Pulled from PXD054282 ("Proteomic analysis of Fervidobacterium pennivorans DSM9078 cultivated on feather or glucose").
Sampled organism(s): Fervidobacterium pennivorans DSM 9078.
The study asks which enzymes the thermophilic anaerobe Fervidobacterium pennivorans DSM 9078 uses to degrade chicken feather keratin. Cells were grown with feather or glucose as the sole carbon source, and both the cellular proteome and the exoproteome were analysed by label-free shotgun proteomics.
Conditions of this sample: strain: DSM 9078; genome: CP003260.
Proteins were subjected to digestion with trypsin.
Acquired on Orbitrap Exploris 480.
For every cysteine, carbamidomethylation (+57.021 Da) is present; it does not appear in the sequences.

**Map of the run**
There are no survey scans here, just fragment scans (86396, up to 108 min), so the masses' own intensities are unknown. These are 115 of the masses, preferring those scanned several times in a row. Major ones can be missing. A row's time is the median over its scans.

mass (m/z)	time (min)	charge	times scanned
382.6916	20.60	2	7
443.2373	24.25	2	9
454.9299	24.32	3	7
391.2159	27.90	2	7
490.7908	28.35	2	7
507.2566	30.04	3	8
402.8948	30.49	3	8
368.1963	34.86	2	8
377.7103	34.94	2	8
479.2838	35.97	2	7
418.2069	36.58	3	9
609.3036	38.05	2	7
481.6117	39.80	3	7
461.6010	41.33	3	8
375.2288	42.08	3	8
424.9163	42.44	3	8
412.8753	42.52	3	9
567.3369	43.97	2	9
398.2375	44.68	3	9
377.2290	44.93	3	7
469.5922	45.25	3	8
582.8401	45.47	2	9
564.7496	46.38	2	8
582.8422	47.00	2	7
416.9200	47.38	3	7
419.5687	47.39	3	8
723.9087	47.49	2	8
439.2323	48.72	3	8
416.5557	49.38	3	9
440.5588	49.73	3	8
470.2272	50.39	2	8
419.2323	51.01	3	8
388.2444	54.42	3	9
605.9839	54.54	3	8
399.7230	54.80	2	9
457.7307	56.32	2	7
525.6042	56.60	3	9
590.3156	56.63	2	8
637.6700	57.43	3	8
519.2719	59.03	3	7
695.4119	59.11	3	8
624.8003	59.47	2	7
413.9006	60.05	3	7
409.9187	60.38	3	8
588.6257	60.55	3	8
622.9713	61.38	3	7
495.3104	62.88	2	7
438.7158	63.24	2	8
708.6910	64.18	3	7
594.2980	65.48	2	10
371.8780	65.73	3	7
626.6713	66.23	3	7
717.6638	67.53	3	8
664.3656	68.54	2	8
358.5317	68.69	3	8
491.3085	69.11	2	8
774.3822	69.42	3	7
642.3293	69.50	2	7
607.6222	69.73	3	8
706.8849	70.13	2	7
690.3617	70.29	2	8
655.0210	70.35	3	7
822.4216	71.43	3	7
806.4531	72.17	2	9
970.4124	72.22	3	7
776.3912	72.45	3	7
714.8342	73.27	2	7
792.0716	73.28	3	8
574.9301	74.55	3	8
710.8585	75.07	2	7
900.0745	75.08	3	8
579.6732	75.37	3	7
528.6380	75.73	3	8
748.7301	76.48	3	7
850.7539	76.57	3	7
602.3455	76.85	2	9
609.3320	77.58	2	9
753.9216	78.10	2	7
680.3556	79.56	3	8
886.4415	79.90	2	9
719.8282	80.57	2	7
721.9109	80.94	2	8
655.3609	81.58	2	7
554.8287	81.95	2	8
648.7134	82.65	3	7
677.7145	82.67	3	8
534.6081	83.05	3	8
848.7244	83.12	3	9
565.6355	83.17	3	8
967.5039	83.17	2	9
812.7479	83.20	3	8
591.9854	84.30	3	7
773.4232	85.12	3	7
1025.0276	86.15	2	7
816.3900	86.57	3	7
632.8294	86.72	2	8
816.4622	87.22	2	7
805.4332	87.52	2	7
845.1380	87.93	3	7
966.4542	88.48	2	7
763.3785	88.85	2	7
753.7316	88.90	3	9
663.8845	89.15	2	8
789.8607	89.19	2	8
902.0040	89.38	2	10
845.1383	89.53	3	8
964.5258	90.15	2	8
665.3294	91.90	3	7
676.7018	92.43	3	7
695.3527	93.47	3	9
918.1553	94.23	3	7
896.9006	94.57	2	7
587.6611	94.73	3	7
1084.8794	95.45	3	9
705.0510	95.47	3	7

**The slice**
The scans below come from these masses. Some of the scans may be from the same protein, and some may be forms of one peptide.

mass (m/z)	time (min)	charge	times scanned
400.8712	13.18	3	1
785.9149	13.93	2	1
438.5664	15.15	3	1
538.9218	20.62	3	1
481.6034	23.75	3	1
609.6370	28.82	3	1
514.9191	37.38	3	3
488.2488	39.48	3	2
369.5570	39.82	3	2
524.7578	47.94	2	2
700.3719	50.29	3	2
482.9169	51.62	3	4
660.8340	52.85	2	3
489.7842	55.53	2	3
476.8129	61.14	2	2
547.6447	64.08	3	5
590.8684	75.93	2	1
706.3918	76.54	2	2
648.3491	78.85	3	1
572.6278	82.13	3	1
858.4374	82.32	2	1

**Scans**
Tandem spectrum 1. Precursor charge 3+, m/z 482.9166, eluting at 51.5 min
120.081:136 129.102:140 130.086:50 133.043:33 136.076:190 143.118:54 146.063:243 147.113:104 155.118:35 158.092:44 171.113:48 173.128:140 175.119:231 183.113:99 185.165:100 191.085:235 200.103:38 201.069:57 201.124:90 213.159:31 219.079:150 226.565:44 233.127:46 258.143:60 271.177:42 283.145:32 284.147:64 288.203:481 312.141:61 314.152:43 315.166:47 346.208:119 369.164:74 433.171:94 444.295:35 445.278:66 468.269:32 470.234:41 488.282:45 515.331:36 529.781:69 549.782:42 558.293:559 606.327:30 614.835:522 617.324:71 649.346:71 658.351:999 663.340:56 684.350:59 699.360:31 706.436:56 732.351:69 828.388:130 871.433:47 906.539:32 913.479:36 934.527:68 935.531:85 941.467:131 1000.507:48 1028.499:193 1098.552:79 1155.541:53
Hits:
1) MSLGGLRDEAEIR [very high]
From: Lon protease (lon, H9UA14)
Interpreted peaks:
658.35	y12^2+
558.29	y10^2+
614.84	y11^2+
288.20	y2
191.09	a2
175.12	y1
219.08	b2
173.13	SL-28 internal
183.11	SL-18 internal
201.12	SL internal
1098.55	y10-17
617.32	y5
649.35	y12-18^2+
732.35	y6
529.78	y9^2+
258.14	SLG internal
201.07	b2-18
143.12	LG-28 internal
171.11	LG internal
315.17	SLGG internal
871.43	y7-17
488.28	y4
158.09	y1-17
314.15	b3-18
271.18	y2-17
549.78	y10-17^2+
606.33	y11-17^2+

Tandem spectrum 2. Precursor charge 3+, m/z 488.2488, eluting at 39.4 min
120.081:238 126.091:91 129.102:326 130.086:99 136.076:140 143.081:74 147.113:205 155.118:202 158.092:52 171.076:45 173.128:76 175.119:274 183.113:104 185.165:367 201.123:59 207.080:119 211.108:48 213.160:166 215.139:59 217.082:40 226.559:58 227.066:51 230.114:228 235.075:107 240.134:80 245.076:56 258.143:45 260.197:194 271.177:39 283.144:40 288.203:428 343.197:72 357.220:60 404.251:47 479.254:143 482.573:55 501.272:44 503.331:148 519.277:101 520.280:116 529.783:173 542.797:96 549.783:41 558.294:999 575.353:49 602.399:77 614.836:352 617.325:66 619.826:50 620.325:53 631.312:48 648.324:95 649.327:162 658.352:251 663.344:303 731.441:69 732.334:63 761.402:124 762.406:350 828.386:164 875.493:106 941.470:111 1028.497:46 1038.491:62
Compared with scan 1, this peptide measures about 16.00 Da heavier. The peaks in common include scan 1's y1, y2, y5, y9^2+, y10^2+, y11^2+ and y12^2+. Moved by the same mass: that scan's b2 to 235.08.
Hits:
1) M[+15.9949]SLGGLRDEAEIR [very high]
From: Lon protease (lon, H9UA14)
Interpreted peaks:
558.29	y10^2+
288.20	y2
614.84	y11^2+
175.12	y1
658.35	y12^2+
529.78	y9^2+
207.08	a2
235.08	b2
240.13	SLG-18 internal
617.33	y5
482.57	precursor-17^3+
158.09	y1-17
171.08	b2-64
258.14	SLG internal
501.27	y8^2+
549.78	y10-17^2+
271.18	y2-17

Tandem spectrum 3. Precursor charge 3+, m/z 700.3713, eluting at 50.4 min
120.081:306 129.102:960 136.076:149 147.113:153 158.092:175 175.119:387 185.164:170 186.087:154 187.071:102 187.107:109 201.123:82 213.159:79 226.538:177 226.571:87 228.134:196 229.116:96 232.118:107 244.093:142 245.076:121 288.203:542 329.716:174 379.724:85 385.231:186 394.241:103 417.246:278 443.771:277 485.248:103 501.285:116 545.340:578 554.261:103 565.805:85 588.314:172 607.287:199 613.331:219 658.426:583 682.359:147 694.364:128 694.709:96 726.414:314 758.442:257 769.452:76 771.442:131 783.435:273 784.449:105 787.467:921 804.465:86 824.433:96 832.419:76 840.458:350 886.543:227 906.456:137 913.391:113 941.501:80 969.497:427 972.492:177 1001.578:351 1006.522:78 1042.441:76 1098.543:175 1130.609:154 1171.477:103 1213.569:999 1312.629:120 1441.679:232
Hits:
1) VIRDELGGEEDVEIKEIR [very high]
From: Lon protease (lon, H9UA14)
Interpreted peaks:
1213.57	b11
787.47	y6
658.43	y5
545.34	y4
288.20	y2
969.50	b9
175.12	y1
840.46	b8
726.41	b6
417.25	y3
443.77	y7^2+
783.44	b7
1441.68	b13
886.54	y7
613.33	b5
607.29	b11^2+
228.13	LGG internal
385.23	y6-18^2+
1098.54	b10
158.09	y1-17
329.72	y5^2+
185.16	a2
1130.61	y9
244.09	GGE internal
906.46	b16^2+
694.36	precursor-18^3+
245.08	DE internal
1312.63	b12
501.29	y8^2+
485.25	b9^2+
394.24	y6^2+
187.07	GE internal
229.12	VE internal
565.81	y9^2+
201.12	VE-28 internal
941.50	a9
213.16	b2
769.45	y6-18

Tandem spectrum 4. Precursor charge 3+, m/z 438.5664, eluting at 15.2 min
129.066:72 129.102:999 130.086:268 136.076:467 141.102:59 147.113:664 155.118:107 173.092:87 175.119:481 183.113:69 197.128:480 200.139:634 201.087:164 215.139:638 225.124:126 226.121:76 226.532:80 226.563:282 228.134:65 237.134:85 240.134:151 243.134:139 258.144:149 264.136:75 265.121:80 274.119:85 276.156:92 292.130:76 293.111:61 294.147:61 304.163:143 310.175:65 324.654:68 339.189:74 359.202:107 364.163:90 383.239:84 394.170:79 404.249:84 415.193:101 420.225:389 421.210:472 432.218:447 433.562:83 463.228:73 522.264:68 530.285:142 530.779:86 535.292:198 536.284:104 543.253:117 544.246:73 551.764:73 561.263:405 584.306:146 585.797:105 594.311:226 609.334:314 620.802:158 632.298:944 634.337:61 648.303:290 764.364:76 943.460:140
Hits:
1) IEKGNYPEHVK [very high]
From: Lon protease (lon, H9UA14)
Interpreted peaks:
129.10	y1-18
147.11	y1
215.14	a2
136.08	Imm-Y
609.33	y5
130.09	y1-17
943.46	y8
243.13	b2
225.12	b2-18
536.28	y9^2+
364.16	PEH internal
383.24	y3
463.23	y8-18^2+

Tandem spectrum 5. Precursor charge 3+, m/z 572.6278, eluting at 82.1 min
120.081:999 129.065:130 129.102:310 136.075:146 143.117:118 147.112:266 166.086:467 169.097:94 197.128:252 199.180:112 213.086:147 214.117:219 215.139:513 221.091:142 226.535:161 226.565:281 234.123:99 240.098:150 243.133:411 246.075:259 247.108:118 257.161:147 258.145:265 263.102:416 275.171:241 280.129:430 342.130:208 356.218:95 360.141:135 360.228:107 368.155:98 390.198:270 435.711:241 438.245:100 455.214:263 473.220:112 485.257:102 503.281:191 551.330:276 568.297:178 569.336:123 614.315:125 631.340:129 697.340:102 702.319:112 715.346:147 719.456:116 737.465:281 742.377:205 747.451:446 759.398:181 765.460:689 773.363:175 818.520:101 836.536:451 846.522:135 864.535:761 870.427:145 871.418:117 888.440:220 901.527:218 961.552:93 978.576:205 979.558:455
Hits:
1) ETELLEIEQQLDQK [very high]
From: Lon protease (lon, H9UA14)
Interpreted peaks:
129.10	y1-18
390.20	y3
147.11	y1
258.15	y2-17
455.21	b4-18
275.17	y2
888.44	y7
342.13	b3-18
742.38	y6-17
503.28	y4
759.40	y6
568.30	b5-18
213.09	b2-18
257.16	y2-18
715.35	b6
870.43	y7-18
360.14	b3
631.34	y5
614.32	y5-17
871.42	y7-17
473.22	b4
485.26	ELLE internal
697.34	b6-18
356.22	ELL internal

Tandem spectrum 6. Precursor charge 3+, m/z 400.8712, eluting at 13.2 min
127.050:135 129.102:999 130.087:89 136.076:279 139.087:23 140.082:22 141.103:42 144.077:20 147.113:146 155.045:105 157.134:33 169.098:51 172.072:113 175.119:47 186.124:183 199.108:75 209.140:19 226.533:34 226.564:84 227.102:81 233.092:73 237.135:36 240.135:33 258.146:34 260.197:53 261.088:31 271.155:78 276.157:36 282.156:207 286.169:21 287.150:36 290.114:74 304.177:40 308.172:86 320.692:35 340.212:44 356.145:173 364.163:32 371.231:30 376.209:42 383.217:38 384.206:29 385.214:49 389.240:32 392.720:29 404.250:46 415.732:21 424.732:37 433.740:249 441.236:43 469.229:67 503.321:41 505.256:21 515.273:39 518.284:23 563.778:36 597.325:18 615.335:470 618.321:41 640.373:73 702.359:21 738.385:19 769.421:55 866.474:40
Hits:
1) GNYPEHVKEK [very high]
From: Lon protease (lon, H9UA14)
Interpreted peaks:
129.10	y1-18
136.08	Imm-Y
433.74	y7^2+
147.11	y1
172.07	b2
155.05	b2-17
130.09	y1-17
640.37	y5
769.42	y6
385.21	y6^2+
404.25	y3
376.21	y6-18^2+
503.32	y4
866.47	y7
515.27	y8^2+
424.73	y7-18^2+
276.16	y2
563.78	y9-17^2+
320.69	y5^2+
258.15	y2-18
364.16	PEH internal
144.08	a2

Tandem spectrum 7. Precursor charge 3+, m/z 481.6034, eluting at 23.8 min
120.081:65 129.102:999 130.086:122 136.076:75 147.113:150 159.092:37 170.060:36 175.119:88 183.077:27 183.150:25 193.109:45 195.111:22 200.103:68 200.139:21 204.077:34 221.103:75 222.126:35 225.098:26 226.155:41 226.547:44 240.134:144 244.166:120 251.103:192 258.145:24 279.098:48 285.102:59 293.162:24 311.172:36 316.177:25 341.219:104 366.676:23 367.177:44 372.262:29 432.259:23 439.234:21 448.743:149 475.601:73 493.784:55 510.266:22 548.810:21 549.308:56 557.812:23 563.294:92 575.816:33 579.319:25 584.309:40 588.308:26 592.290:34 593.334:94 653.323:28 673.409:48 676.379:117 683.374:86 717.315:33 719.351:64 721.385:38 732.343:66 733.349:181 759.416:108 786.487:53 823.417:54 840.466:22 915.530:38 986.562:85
Hits:
1) EKAQAELQRLEK [very high]
From: Lon protease (lon, H9UA14)
Interpreted peaks:
129.10	y1-18
147.11	y1
240.13	b2-18
130.09	y1-17
593.33	y10^2+
986.56	y8
475.60	precursor-18^3+
549.31	y9-17^2+
493.78	y8^2+
786.49	y6
673.41	y5
915.53	y7
311.17	b3-18
575.82	b10-17^2+
258.15	b2
557.81	y9^2+
510.27	b5-18
548.81	y9-18^2+
439.23	b4-18

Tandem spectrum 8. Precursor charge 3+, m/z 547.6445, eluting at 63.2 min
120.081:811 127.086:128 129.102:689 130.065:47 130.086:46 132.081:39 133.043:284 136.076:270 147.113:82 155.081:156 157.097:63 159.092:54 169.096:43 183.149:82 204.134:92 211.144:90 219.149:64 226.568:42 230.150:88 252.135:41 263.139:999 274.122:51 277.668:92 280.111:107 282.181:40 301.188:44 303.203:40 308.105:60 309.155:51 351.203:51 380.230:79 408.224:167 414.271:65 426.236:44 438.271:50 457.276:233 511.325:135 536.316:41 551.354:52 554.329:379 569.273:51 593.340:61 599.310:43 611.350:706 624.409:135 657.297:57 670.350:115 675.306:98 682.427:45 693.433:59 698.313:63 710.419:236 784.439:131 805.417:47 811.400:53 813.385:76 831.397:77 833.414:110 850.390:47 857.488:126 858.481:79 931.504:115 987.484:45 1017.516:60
Hits:
1) TKAPIICFVGPPGVGK [very high]
From: Lon protease (lon, H9UA14)
Interpreted peaks:
120.08	Imm-F
611.35	y7
129.10	y1-18
554.33	y6
133.04	Imm-C(cam)
710.42	y8
457.28	y5
408.22	PPGVG internal
155.08	GP internal
511.33	b5
624.41	b6
784.44	b7
127.09	GP-28 internal
857.49	y9
931.50	b8
280.11	CF-28 internal
204.13	y2
277.67	y6^2+
211.14	PI internal
230.15	b2
183.15	PI-28 internal
147.11	y1
380.23	b4-18
157.10	VG internal
1017.52	y10
308.11	CF internal
351.20	VGPP internal
274.12	IC internal
309.16	GPPG internal
130.09	y1-17
301.19	b3
169.10	AP internal
252.14	GPP internal
282.18	API internal
303.20	y3

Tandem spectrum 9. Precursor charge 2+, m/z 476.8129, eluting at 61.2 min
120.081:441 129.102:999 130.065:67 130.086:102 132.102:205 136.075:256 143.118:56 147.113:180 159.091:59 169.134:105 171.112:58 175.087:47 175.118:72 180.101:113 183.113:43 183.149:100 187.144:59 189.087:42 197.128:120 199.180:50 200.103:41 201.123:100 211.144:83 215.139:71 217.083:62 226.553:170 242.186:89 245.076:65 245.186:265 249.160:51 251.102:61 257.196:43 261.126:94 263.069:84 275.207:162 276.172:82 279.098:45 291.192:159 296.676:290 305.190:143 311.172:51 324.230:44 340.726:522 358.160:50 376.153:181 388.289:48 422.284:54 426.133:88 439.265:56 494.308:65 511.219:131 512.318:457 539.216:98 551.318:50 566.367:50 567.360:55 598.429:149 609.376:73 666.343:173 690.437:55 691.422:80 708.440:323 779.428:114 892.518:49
Hits:
1) LGVKNPVIL [very high]
From: Lon protease (lon, H9UA14)
Interpreted peaks:
512.32	b5
708.44	b7
296.68	b6-17^2+
245.19	y2
132.10	y1
305.19	b6^2+
242.19	a3
609.38	b6
494.31	b5-18
171.11	b2
439.27	VKNP internal
143.12	a2
311.17	NPV internal

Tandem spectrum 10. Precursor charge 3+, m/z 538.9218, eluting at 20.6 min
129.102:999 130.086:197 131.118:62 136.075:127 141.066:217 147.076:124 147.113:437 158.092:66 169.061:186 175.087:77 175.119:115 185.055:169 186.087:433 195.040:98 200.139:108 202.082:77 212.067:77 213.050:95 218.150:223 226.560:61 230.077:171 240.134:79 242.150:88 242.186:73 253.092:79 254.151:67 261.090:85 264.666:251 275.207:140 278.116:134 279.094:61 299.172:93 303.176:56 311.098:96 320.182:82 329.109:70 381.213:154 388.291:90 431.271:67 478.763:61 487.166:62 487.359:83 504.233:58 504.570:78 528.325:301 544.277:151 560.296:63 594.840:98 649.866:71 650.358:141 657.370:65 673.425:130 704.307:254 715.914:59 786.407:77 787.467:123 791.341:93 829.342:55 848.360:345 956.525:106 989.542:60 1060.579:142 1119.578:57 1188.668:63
Hits:
1) NEDHYGLEEPKQR [high]
From: Lon protease (lon, H9UA14)
Interpreted peaks:
528.33	y4
264.67	y4^2+
136.08	Imm-Y
175.12	y1
956.53	y8
320.18	y5-18^2+
786.41	y6
431.27	y3
158.09	y1-17
657.37	y5
560.30	y9^2+
478.76	y8^2+
1119.58	y9
303.18	y2
829.34	b7

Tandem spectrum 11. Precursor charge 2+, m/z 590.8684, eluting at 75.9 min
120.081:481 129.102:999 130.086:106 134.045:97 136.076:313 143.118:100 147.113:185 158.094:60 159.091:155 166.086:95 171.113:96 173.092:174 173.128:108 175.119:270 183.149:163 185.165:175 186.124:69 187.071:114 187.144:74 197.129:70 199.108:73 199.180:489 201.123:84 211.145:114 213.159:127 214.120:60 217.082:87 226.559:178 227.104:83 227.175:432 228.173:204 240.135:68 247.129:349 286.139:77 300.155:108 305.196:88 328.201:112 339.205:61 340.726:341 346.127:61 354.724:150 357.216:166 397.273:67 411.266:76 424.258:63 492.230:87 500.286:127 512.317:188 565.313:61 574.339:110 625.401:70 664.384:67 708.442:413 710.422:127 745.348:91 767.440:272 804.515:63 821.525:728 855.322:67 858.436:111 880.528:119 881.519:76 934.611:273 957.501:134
Compared with scan 9, this peptide measures about 228.11 Da heavier. Shared peaks include that scan's b2, b5 and b7.
Hits:
1) LGVKNPVILLD [very high]
From: Lon protease (lon, H9UA14)
Interpreted peaks:
821.53	b8
708.44	b7
247.13	y2
934.61	b9
512.32	b5
354.72	b7^2+
143.12	a2
134.05	y1
171.11	b2
411.27	b8^2+
424.26	NPVI internal

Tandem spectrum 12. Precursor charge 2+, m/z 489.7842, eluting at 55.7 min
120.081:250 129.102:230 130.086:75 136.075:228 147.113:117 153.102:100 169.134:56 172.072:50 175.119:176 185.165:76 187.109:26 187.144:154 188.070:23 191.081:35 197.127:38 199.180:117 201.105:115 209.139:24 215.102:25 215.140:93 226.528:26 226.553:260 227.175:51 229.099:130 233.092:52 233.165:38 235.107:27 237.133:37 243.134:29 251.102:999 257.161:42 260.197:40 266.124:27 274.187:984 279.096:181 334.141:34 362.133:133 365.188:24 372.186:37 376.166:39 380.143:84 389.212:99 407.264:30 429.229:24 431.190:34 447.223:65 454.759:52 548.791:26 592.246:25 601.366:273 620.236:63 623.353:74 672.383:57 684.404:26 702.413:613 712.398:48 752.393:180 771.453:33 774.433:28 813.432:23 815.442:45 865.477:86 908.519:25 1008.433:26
Hits:
1) ILEYLATR [high]
From: Lon protease (lon, H9UA14)
Interpreted peaks:
136.08	Imm-Y
752.39	y6
175.12	y1
199.18	a2
865.48	y7
623.35	y5
227.18	b2
Likely also present: DYTIVDVR/2 at m/z 490.76, with y2 274.19, b2 279.10, b3 380.14, y3 389.21, y5 601.37, y6 702.41

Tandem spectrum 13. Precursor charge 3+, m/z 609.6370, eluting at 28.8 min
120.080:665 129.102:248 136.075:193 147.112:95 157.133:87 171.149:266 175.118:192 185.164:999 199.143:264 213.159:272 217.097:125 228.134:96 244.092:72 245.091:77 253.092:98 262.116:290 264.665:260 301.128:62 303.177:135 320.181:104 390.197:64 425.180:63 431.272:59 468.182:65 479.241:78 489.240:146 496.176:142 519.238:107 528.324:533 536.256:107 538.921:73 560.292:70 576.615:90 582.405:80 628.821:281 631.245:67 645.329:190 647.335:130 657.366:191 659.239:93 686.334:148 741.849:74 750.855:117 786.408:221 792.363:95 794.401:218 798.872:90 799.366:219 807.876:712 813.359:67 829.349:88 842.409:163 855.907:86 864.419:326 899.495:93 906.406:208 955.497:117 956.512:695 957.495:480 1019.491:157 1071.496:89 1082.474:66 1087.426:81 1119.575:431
Compared with scan 10, this peptide measures about 212.15 Da heavier. Shared peaks include that scan's y3, y4, y4^2+, y5, y6, y8, y9 and y9^2+.
Hits:
1) VLNEDHYGLEEPKQR [very high]
From: Lon protease (lon, H9UA14)
Interpreted peaks:
185.16	a2
807.88	y13^2+
956.51	y8
528.32	y4
1119.58	y9
864.42	y14^2+
628.82	y10^2+
213.16	b2
264.67	y4^2+
786.41	y6
799.37	y13-17^2+
136.08	Imm-Y
175.12	y1
657.37	y5
686.33	y11^2+
496.18	NEDH internal
303.18	y2
750.86	y12^2+
320.18	y5-18^2+
253.09	DH internal
228.13	LN internal
899.50	y7
798.87	y13-18^2+
576.62	y14^3+
855.91	y14-17^2+
741.85	y12-18^2+
538.92	y13^3+
244.09	NE internal
560.29	y9^2+
301.13	HY internal
431.27	y3
Likely also present: VVINM[+15.9949]GVGEGAR/2 at m/z 609.32, with b2 199.14, y5 489.24, y7 645.33, y8 792.36, y9 906.41, y10 1019.49

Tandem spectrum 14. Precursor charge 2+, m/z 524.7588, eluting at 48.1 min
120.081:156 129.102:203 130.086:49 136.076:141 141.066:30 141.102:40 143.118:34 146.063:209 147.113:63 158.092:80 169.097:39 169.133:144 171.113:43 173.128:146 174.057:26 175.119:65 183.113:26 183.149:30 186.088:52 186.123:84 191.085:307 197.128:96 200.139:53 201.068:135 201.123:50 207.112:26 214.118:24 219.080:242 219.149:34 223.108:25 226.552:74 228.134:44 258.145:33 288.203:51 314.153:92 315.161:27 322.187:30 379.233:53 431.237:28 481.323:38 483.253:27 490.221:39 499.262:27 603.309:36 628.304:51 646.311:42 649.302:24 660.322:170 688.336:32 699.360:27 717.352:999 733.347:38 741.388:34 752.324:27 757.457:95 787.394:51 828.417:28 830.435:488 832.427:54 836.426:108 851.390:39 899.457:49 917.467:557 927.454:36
Hits:
1) MSLGGLRDEA [very high]
From: Lon protease (lon, H9UA14)
Interpreted peaks:
717.35	y7
917.47	y9
191.09	a2
219.08	b2
173.13	SL-28 internal
201.07	b2-18
314.15	b3-18
201.12	SL internal
899.46	y9-18
228.13	LGG internal
171.11	LG internal
490.22	y4
603.31	y5
143.12	LG-28 internal
258.15	SLG internal
183.11	SL-18 internal

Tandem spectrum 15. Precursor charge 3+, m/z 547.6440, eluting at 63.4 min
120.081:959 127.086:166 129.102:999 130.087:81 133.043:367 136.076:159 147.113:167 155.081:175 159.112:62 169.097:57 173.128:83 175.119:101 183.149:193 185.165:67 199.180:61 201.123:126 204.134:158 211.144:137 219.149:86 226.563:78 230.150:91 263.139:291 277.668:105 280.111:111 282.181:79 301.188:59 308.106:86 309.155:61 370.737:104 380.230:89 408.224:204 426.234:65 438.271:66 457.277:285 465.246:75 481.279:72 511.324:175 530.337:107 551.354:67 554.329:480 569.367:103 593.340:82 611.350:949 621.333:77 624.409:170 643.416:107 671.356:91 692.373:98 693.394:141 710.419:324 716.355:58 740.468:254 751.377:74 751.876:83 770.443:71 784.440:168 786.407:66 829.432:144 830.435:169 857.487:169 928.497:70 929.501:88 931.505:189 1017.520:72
Same precursor as scan 8 and at about the same time. Recurring here: scan 8's y2, y5, y6, y6^2+, y7, y8, y9 and y10.
Hits:
1) TKAPIICFVGPPGVGK [very high]
From: Lon protease (lon, H9UA14)
Interpreted peaks:
129.10	y1-18
120.08	Imm-F
611.35	y7
554.33	y6
133.04	Imm-C(cam)
710.42	y8
457.28	y5
408.22	PPGVG internal
183.15	PI-28 internal
931.51	b8
155.08	GP internal
511.32	b5
624.41	b6
857.49	y9
784.44	b7
147.11	y1
127.09	GP-28 internal
204.13	y2
693.39	y8-17
211.14	PI internal
280.11	CF-28 internal
277.67	y6^2+
230.15	b2
380.23	b4-18
308.11	CF internal
130.09	y1-17
282.18	API internal
1017.52	y10
770.44	y15^2+
309.16	GPPG internal
301.19	b3
169.10	AP internal

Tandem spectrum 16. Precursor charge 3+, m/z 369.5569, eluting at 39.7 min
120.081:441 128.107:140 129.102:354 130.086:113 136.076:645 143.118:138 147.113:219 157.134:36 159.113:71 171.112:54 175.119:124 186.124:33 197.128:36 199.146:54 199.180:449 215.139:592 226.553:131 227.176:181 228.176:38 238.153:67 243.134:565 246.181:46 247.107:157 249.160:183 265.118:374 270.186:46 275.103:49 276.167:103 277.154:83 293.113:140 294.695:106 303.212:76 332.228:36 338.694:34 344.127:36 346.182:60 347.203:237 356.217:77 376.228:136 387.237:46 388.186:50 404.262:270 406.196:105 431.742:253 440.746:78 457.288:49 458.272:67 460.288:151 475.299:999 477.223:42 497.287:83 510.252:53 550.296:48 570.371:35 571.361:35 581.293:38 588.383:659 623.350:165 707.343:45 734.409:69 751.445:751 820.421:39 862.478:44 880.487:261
Compared with scan 12, this peptide measures about 128.10 Da heavier. Recurring here: that scan's b2. Shifted by that mass: that scan's y1 to 303.21 (y2 here), y5 to 751.45 (y6 here), y6 to 880.49 (y7 here).
Hits:
1) ILEYLATRK [very high]
From: Lon protease (lon, H9UA14)
Interpreted peaks:
475.30	y4
751.45	y6
588.38	y5
136.08	Imm-Y
215.14	LE-28 internal
243.13	LE internal
199.18	a2
265.12	EY-28 internal
129.10	y1-18
404.26	y3
880.49	y7
431.74	y7-18^2+
147.11	y1
249.16	YL-28 internal
227.18	b2
293.11	EY internal
376.23	y6^2+
130.09	y1-17
294.70	y5^2+
406.20	LEY internal
277.15	YL internal
497.29	y8^2+
440.75	y7^2+
356.22	b3
303.21	y2
458.27	y4-17
238.15	y4^2+
388.19	LEY-18 internal
457.29	y4-18
275.10	EY-18 internal
387.24	y3-17
862.48	y7-18
228.18	b2 M+1
570.37	y5-18
571.36	y5-17

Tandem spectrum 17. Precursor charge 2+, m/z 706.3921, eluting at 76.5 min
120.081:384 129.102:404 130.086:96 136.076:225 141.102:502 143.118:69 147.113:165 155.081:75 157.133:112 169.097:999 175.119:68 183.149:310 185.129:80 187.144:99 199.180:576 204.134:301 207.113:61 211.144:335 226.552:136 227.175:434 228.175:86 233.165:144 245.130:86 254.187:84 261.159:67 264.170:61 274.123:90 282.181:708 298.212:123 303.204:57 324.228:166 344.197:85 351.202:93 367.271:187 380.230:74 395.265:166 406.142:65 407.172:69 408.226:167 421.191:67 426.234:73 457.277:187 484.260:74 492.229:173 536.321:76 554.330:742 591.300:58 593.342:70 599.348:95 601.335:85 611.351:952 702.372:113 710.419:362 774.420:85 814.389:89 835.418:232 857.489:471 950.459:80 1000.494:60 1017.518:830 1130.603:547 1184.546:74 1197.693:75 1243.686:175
Relative to scan 15, this peptide measures about 229.14 Da lighter. Recurring here: that scan's y1, y2, y5, y6, y7, y8, y9 and y10. Moved by the same mass: scan 15's b5 to 282.18 (b3 here), b6 to 395.27 (b4 here).
Hits:
1) APIICFVGPPGVGK [very high]
From: Lon protease (lon, H9UA14)
Interpreted peaks:
169.10	b2
611.35	y7
1017.52	y10
554.33	y6
282.18	b3
199.18	II-28 internal
1130.60	y11
141.10	a2
857.49	y9
227.18	II internal
129.10	y1-18
120.08	Imm-F
710.42	y8
211.14	PI internal
183.15	PI-28 internal
204.13	y2
367.27	a4
457.28	y5
1243.69	y12
408.23	PPGVG internal
395.27	b4
324.23	PII internal
147.11	y1
130.09	y1-17
351.20	VGPP internal
274.12	IC internal
254.19	a3
155.08	GP internal
484.26	PIIC internal
407.17	CFV internal
421.19	ICF internal
264.17	b3-18
1000.49	y10-17
303.20	y3

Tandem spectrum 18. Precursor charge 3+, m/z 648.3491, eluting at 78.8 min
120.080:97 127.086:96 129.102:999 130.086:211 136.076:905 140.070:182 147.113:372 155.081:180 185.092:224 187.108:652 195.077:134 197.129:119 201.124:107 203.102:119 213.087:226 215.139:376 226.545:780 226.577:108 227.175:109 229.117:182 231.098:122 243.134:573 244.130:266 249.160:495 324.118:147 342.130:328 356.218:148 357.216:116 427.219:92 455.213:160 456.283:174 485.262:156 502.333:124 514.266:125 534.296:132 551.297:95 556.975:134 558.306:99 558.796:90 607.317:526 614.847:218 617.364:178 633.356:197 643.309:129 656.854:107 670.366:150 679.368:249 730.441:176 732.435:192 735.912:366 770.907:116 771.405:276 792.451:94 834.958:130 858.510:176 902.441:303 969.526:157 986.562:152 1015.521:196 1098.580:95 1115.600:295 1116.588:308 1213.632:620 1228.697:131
Relative to scan 5, the neutral mass is about 227.16 Da heavier. Shared peaks include that scan's y1. Moved by the same mass: that scan's y2 to 502.33 (y4 here), y3 to 617.36 (y5 here), y4 to 730.44 (y6 here), y5 to 858.51 (y7 here), y6 to 986.56 (y8 here).
Hits:
1) ETELLEIEQQLDQKVK [very high]
From: Lon protease (lon, H9UA14)
Interpreted peaks:
129.10	y1-18
147.11	y1
735.91	y12^2+
342.13	b3-18
1115.60	y9
679.37	y11^2+
213.09	b2-18
614.85	y10^2+
130.09	y1-17
617.36	y5
730.44	y6
858.51	y7
455.21	b4-18
969.53	y8-17
485.26	ELLE internal
986.56	y8
670.37	y11-18^2+
356.22	ELL internal
1228.70	y10
502.33	y4
231.10	b2
203.10	a2
357.22	y6-17^2+
558.31	y9^2+
1098.58	y9-17
792.45	y13^2+
Likely also present: YLKEVVPTLMKEFGYK/3 at m/z 649.02, with y4 514.27, b5 633.36, y5 643.31, y6 771.41, y7 902.44, y8 1015.52, y10 1213.63

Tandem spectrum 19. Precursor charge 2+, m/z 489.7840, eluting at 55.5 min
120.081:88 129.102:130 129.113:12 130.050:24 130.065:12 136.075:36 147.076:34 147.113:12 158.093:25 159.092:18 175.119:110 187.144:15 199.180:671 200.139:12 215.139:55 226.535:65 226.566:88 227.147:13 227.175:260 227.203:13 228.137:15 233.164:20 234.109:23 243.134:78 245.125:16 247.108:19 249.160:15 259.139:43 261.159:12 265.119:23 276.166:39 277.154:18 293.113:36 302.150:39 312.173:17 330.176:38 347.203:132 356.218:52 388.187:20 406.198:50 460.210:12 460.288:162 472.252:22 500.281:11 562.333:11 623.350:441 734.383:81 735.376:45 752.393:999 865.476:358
The same precursor as scan 12 and at about the same time. Recurring here: scan 12's b2, y1, y5, y6 and y7.
Hits:
1) ILEYLATR [very high]
From: Lon protease (lon, H9UA14)
Interpreted peaks:
752.39	y6
199.18	a2
623.35	y5
865.48	y7
227.18	b2
460.29	y4
347.20	y3
175.12	y1
734.38	y6-18
243.13	LE internal
215.14	LE-28 internal
356.22	b3
406.20	LEY internal
259.14	y2-17
276.17	y2
330.18	y3-17
136.08	Imm-Y
293.11	EY internal
158.09	y1-17
265.12	EY-28 internal
388.19	LEY-18 internal
277.15	YL internal
249.16	YL-28 internal
129.11	Imm-R

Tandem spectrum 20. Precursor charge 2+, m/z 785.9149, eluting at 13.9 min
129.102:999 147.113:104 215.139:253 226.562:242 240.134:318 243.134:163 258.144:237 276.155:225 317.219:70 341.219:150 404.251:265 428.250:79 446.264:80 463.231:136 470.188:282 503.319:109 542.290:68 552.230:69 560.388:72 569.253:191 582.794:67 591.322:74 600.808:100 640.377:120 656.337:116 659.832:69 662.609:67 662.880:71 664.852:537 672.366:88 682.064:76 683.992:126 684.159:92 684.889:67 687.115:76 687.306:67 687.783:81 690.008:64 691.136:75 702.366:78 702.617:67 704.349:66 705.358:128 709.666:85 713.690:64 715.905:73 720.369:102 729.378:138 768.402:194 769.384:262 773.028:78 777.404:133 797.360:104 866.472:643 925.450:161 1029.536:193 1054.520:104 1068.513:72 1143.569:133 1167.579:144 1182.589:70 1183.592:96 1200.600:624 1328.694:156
Compared with scan 4, the neutral mass is about 257.14 Da heavier. Shared peaks include scan 4's b2 and y1. Shifted by that mass, divided by the ion's charge: scan 4's y3 to 640.38 (y5 here), y5 to 866.47 (y7 here), y8 to 1200.60 (y10 here), y9^2+ to 664.85 (y11^2+ here).
Hits:
1) IEKGNYPEHVKEK [very high]
From: Lon protease (lon, H9UA14)
Interpreted peaks:
129.10	y1-18
866.47	y7
1200.60	y10
664.85	y11^2+
404.25	y3
215.14	a2
258.14	y2-18
276.16	y2
1029.54	y8
243.13	b2
1328.69	y11
1167.58	b10
729.38	y12^2+
463.23	KGNY internal
777.40	precursor-17^2+
1143.57	y9
705.36	b6
640.38	y5
656.34	y11-17^2+
503.32	y4
147.11	y1
720.37	y12-18^2+
600.81	y10^2+
1183.59	y10-18 M+1
428.25	b4
591.32	PEHVK internal
1068.51	b9
1182.59	y10-18
542.29	b5
704.35	b12-17^2+

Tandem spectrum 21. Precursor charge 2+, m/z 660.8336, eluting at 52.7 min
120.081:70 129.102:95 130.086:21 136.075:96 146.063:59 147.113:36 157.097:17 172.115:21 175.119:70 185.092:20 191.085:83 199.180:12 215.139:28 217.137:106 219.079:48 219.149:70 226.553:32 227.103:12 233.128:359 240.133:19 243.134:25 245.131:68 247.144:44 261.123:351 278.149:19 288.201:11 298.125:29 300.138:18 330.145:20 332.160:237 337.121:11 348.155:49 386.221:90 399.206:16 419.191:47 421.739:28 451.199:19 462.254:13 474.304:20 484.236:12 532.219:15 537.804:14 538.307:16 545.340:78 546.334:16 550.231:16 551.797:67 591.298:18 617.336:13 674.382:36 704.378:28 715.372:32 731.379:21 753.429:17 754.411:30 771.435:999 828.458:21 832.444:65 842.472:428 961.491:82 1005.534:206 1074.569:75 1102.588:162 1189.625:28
Hits:
1) MSPYAPEASVIR [very high]
From: Lon protease (lon, H9UA14)
Interpreted peaks:
771.44	y7
842.47	y8
233.13	PY-28 internal
261.12	PY internal
332.16	PYA internal
1005.53	y9
1102.59	y10
136.08	Imm-Y
386.22	y7^2+
191.09	a2
545.34	y5
175.12	y1
551.80	y10^2+
348.16	SPY internal
219.08	b2
419.19	SPYA internal
674.38	y6
754.41	y7-17
298.13	b3-18
421.74	y8^2+
1189.63	y11
474.30	y4
330.15	SPY-18 internal
185.09	SP internal
157.10	SP-28 internal
753.43	y7-18
550.23	b5
532.22	b5-18
227.10	PE internal
484.24	PEASV internal
288.20	y2

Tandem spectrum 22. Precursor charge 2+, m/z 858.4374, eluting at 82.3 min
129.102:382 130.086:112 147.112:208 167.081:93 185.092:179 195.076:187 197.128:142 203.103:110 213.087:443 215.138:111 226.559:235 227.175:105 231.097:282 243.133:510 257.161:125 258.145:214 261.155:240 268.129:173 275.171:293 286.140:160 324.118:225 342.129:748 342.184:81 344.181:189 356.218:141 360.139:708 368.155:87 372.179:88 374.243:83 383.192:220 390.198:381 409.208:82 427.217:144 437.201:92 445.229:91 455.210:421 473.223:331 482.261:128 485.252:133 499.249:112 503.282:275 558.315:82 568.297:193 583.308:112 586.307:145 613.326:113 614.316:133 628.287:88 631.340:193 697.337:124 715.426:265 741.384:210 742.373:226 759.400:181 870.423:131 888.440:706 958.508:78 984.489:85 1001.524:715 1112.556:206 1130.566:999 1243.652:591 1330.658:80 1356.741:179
The same neutral mass as scan 5, at another charge and at about the same time. The peaks in common include that scan's b4, y1, y2, y3, y4, y5, y6 and y7.
Hits:
1) ETELLEIEQQLDQK [very high]
From: Lon protease (lon, H9UA14)
Interpreted peaks:
1130.57	y9
342.13	b3-18
1001.52	y8
360.14	b3
888.44	y7
1243.65	y10
243.13	EL internal
213.09	b2-18
455.21	b4-18
129.10	y1-18
390.20	y3
473.22	b4
275.17	y2
231.10	b2
503.28	y4
742.37	y6-17
258.15	y2-17
741.38	y6-18
147.11	y1
1112.56	y9-18
631.34	y5
568.30	b5-18
344.18	TEL internal
759.40	y6
1356.74	y11
586.31	b5
356.22	ELL internal
614.32	y5-17
870.42	y7-18
257.16	y2-18
697.34	b6-18
613.33	y5-18
130.09	y1-17
499.25	IEQQ internal
215.14	EL-28 internal
203.10	a2
227.18	LL internal
445.23	a4
984.49	y8-17
558.32	a5

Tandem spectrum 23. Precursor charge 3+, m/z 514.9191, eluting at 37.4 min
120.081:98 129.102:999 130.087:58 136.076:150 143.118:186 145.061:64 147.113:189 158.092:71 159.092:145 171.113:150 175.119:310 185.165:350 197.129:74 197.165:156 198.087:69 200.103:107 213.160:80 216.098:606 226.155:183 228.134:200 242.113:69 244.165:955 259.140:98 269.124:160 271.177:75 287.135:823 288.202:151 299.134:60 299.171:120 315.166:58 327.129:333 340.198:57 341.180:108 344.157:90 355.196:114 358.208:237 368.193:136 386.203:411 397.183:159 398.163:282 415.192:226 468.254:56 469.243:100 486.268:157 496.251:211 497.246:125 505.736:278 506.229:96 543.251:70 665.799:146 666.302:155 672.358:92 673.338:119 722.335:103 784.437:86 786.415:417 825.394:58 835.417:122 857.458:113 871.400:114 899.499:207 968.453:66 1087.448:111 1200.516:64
Relative to scan 13, this peptide measures about 284.15 Da lighter. Recurring here: that scan's b2. Moved by the same mass, divided by the ion's charge: scan 13's y3 to 147.11 (y1 here), y4 to 244.17 (y2 here), y8 to 672.36 (y6 here), y9 to 835.42 (y7 here), y13^2+ to 665.80 (y11^2+ here).
Hits:
1) VLNEDHYGLEEPK [very high]
From: Lon protease (lon, H9UA14)
Interpreted peaks:
129.10	y1-18
244.17	y2
185.17	a2
147.11	y1
226.16	y2-18
666.30	y11^2+ M+1
136.08	Imm-Y
665.80	y11^2+
835.42	y7
871.40	b7
355.20	y3-18
722.34	y12^2+
672.36	y6
213.16	b2
130.09	y1-17

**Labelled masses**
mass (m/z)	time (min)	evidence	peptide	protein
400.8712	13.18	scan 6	GNYPEHVKEK	lon
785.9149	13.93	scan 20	IEKGNYPEHVKEK	lon
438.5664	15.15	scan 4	IEKGNYPEHVK	lon
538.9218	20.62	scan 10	NEDHYGLEEPKQR	lon
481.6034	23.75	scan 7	EKAQAELQRLEK	lon
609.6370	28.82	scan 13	VLNEDHYGLEEPKQR	lon
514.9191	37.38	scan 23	VLNEDHYGLEEPK	lon
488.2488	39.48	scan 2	M[+15.9949]SLGGLRDEAEIR	lon
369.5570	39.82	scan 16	ILEYLATRK	lon
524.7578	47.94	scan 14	MSLGGLRDEA	lon
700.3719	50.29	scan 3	VIRDELGGEEDVEIKEIR	lon
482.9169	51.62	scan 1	MSLGGLRDEAEIR	lon
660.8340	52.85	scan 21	MSPYAPEASVIR	lon
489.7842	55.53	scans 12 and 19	ILEYLATR	lon
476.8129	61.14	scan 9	LGVKNPVIL	lon
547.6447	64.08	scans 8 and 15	TKAPIICFVGPPGVGK	lon
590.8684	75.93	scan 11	LGVKNPVILLD	lon
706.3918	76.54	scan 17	APIICFVGPPGVGK	lon
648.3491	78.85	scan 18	ETELLEIEQQLDQKVK	lon
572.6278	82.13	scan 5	ETELLEIEQQLDQK	lon
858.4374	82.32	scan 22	ETELLEIEQQLDQK	lon

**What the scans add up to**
- Scans 1, 2, 3, 4, 5, 6, 7, 8, 9, 10, 11, 12, 13, 14, 15, 16, 17, 18, 19, 20, 21, 22 and 23: 19 peptides of Lon protease (lon, H9UA14). These scans cover residues 230-245, 263-280, 283-317, 344-367, 372-387, 405-417 and 438-448 of its 822 residues.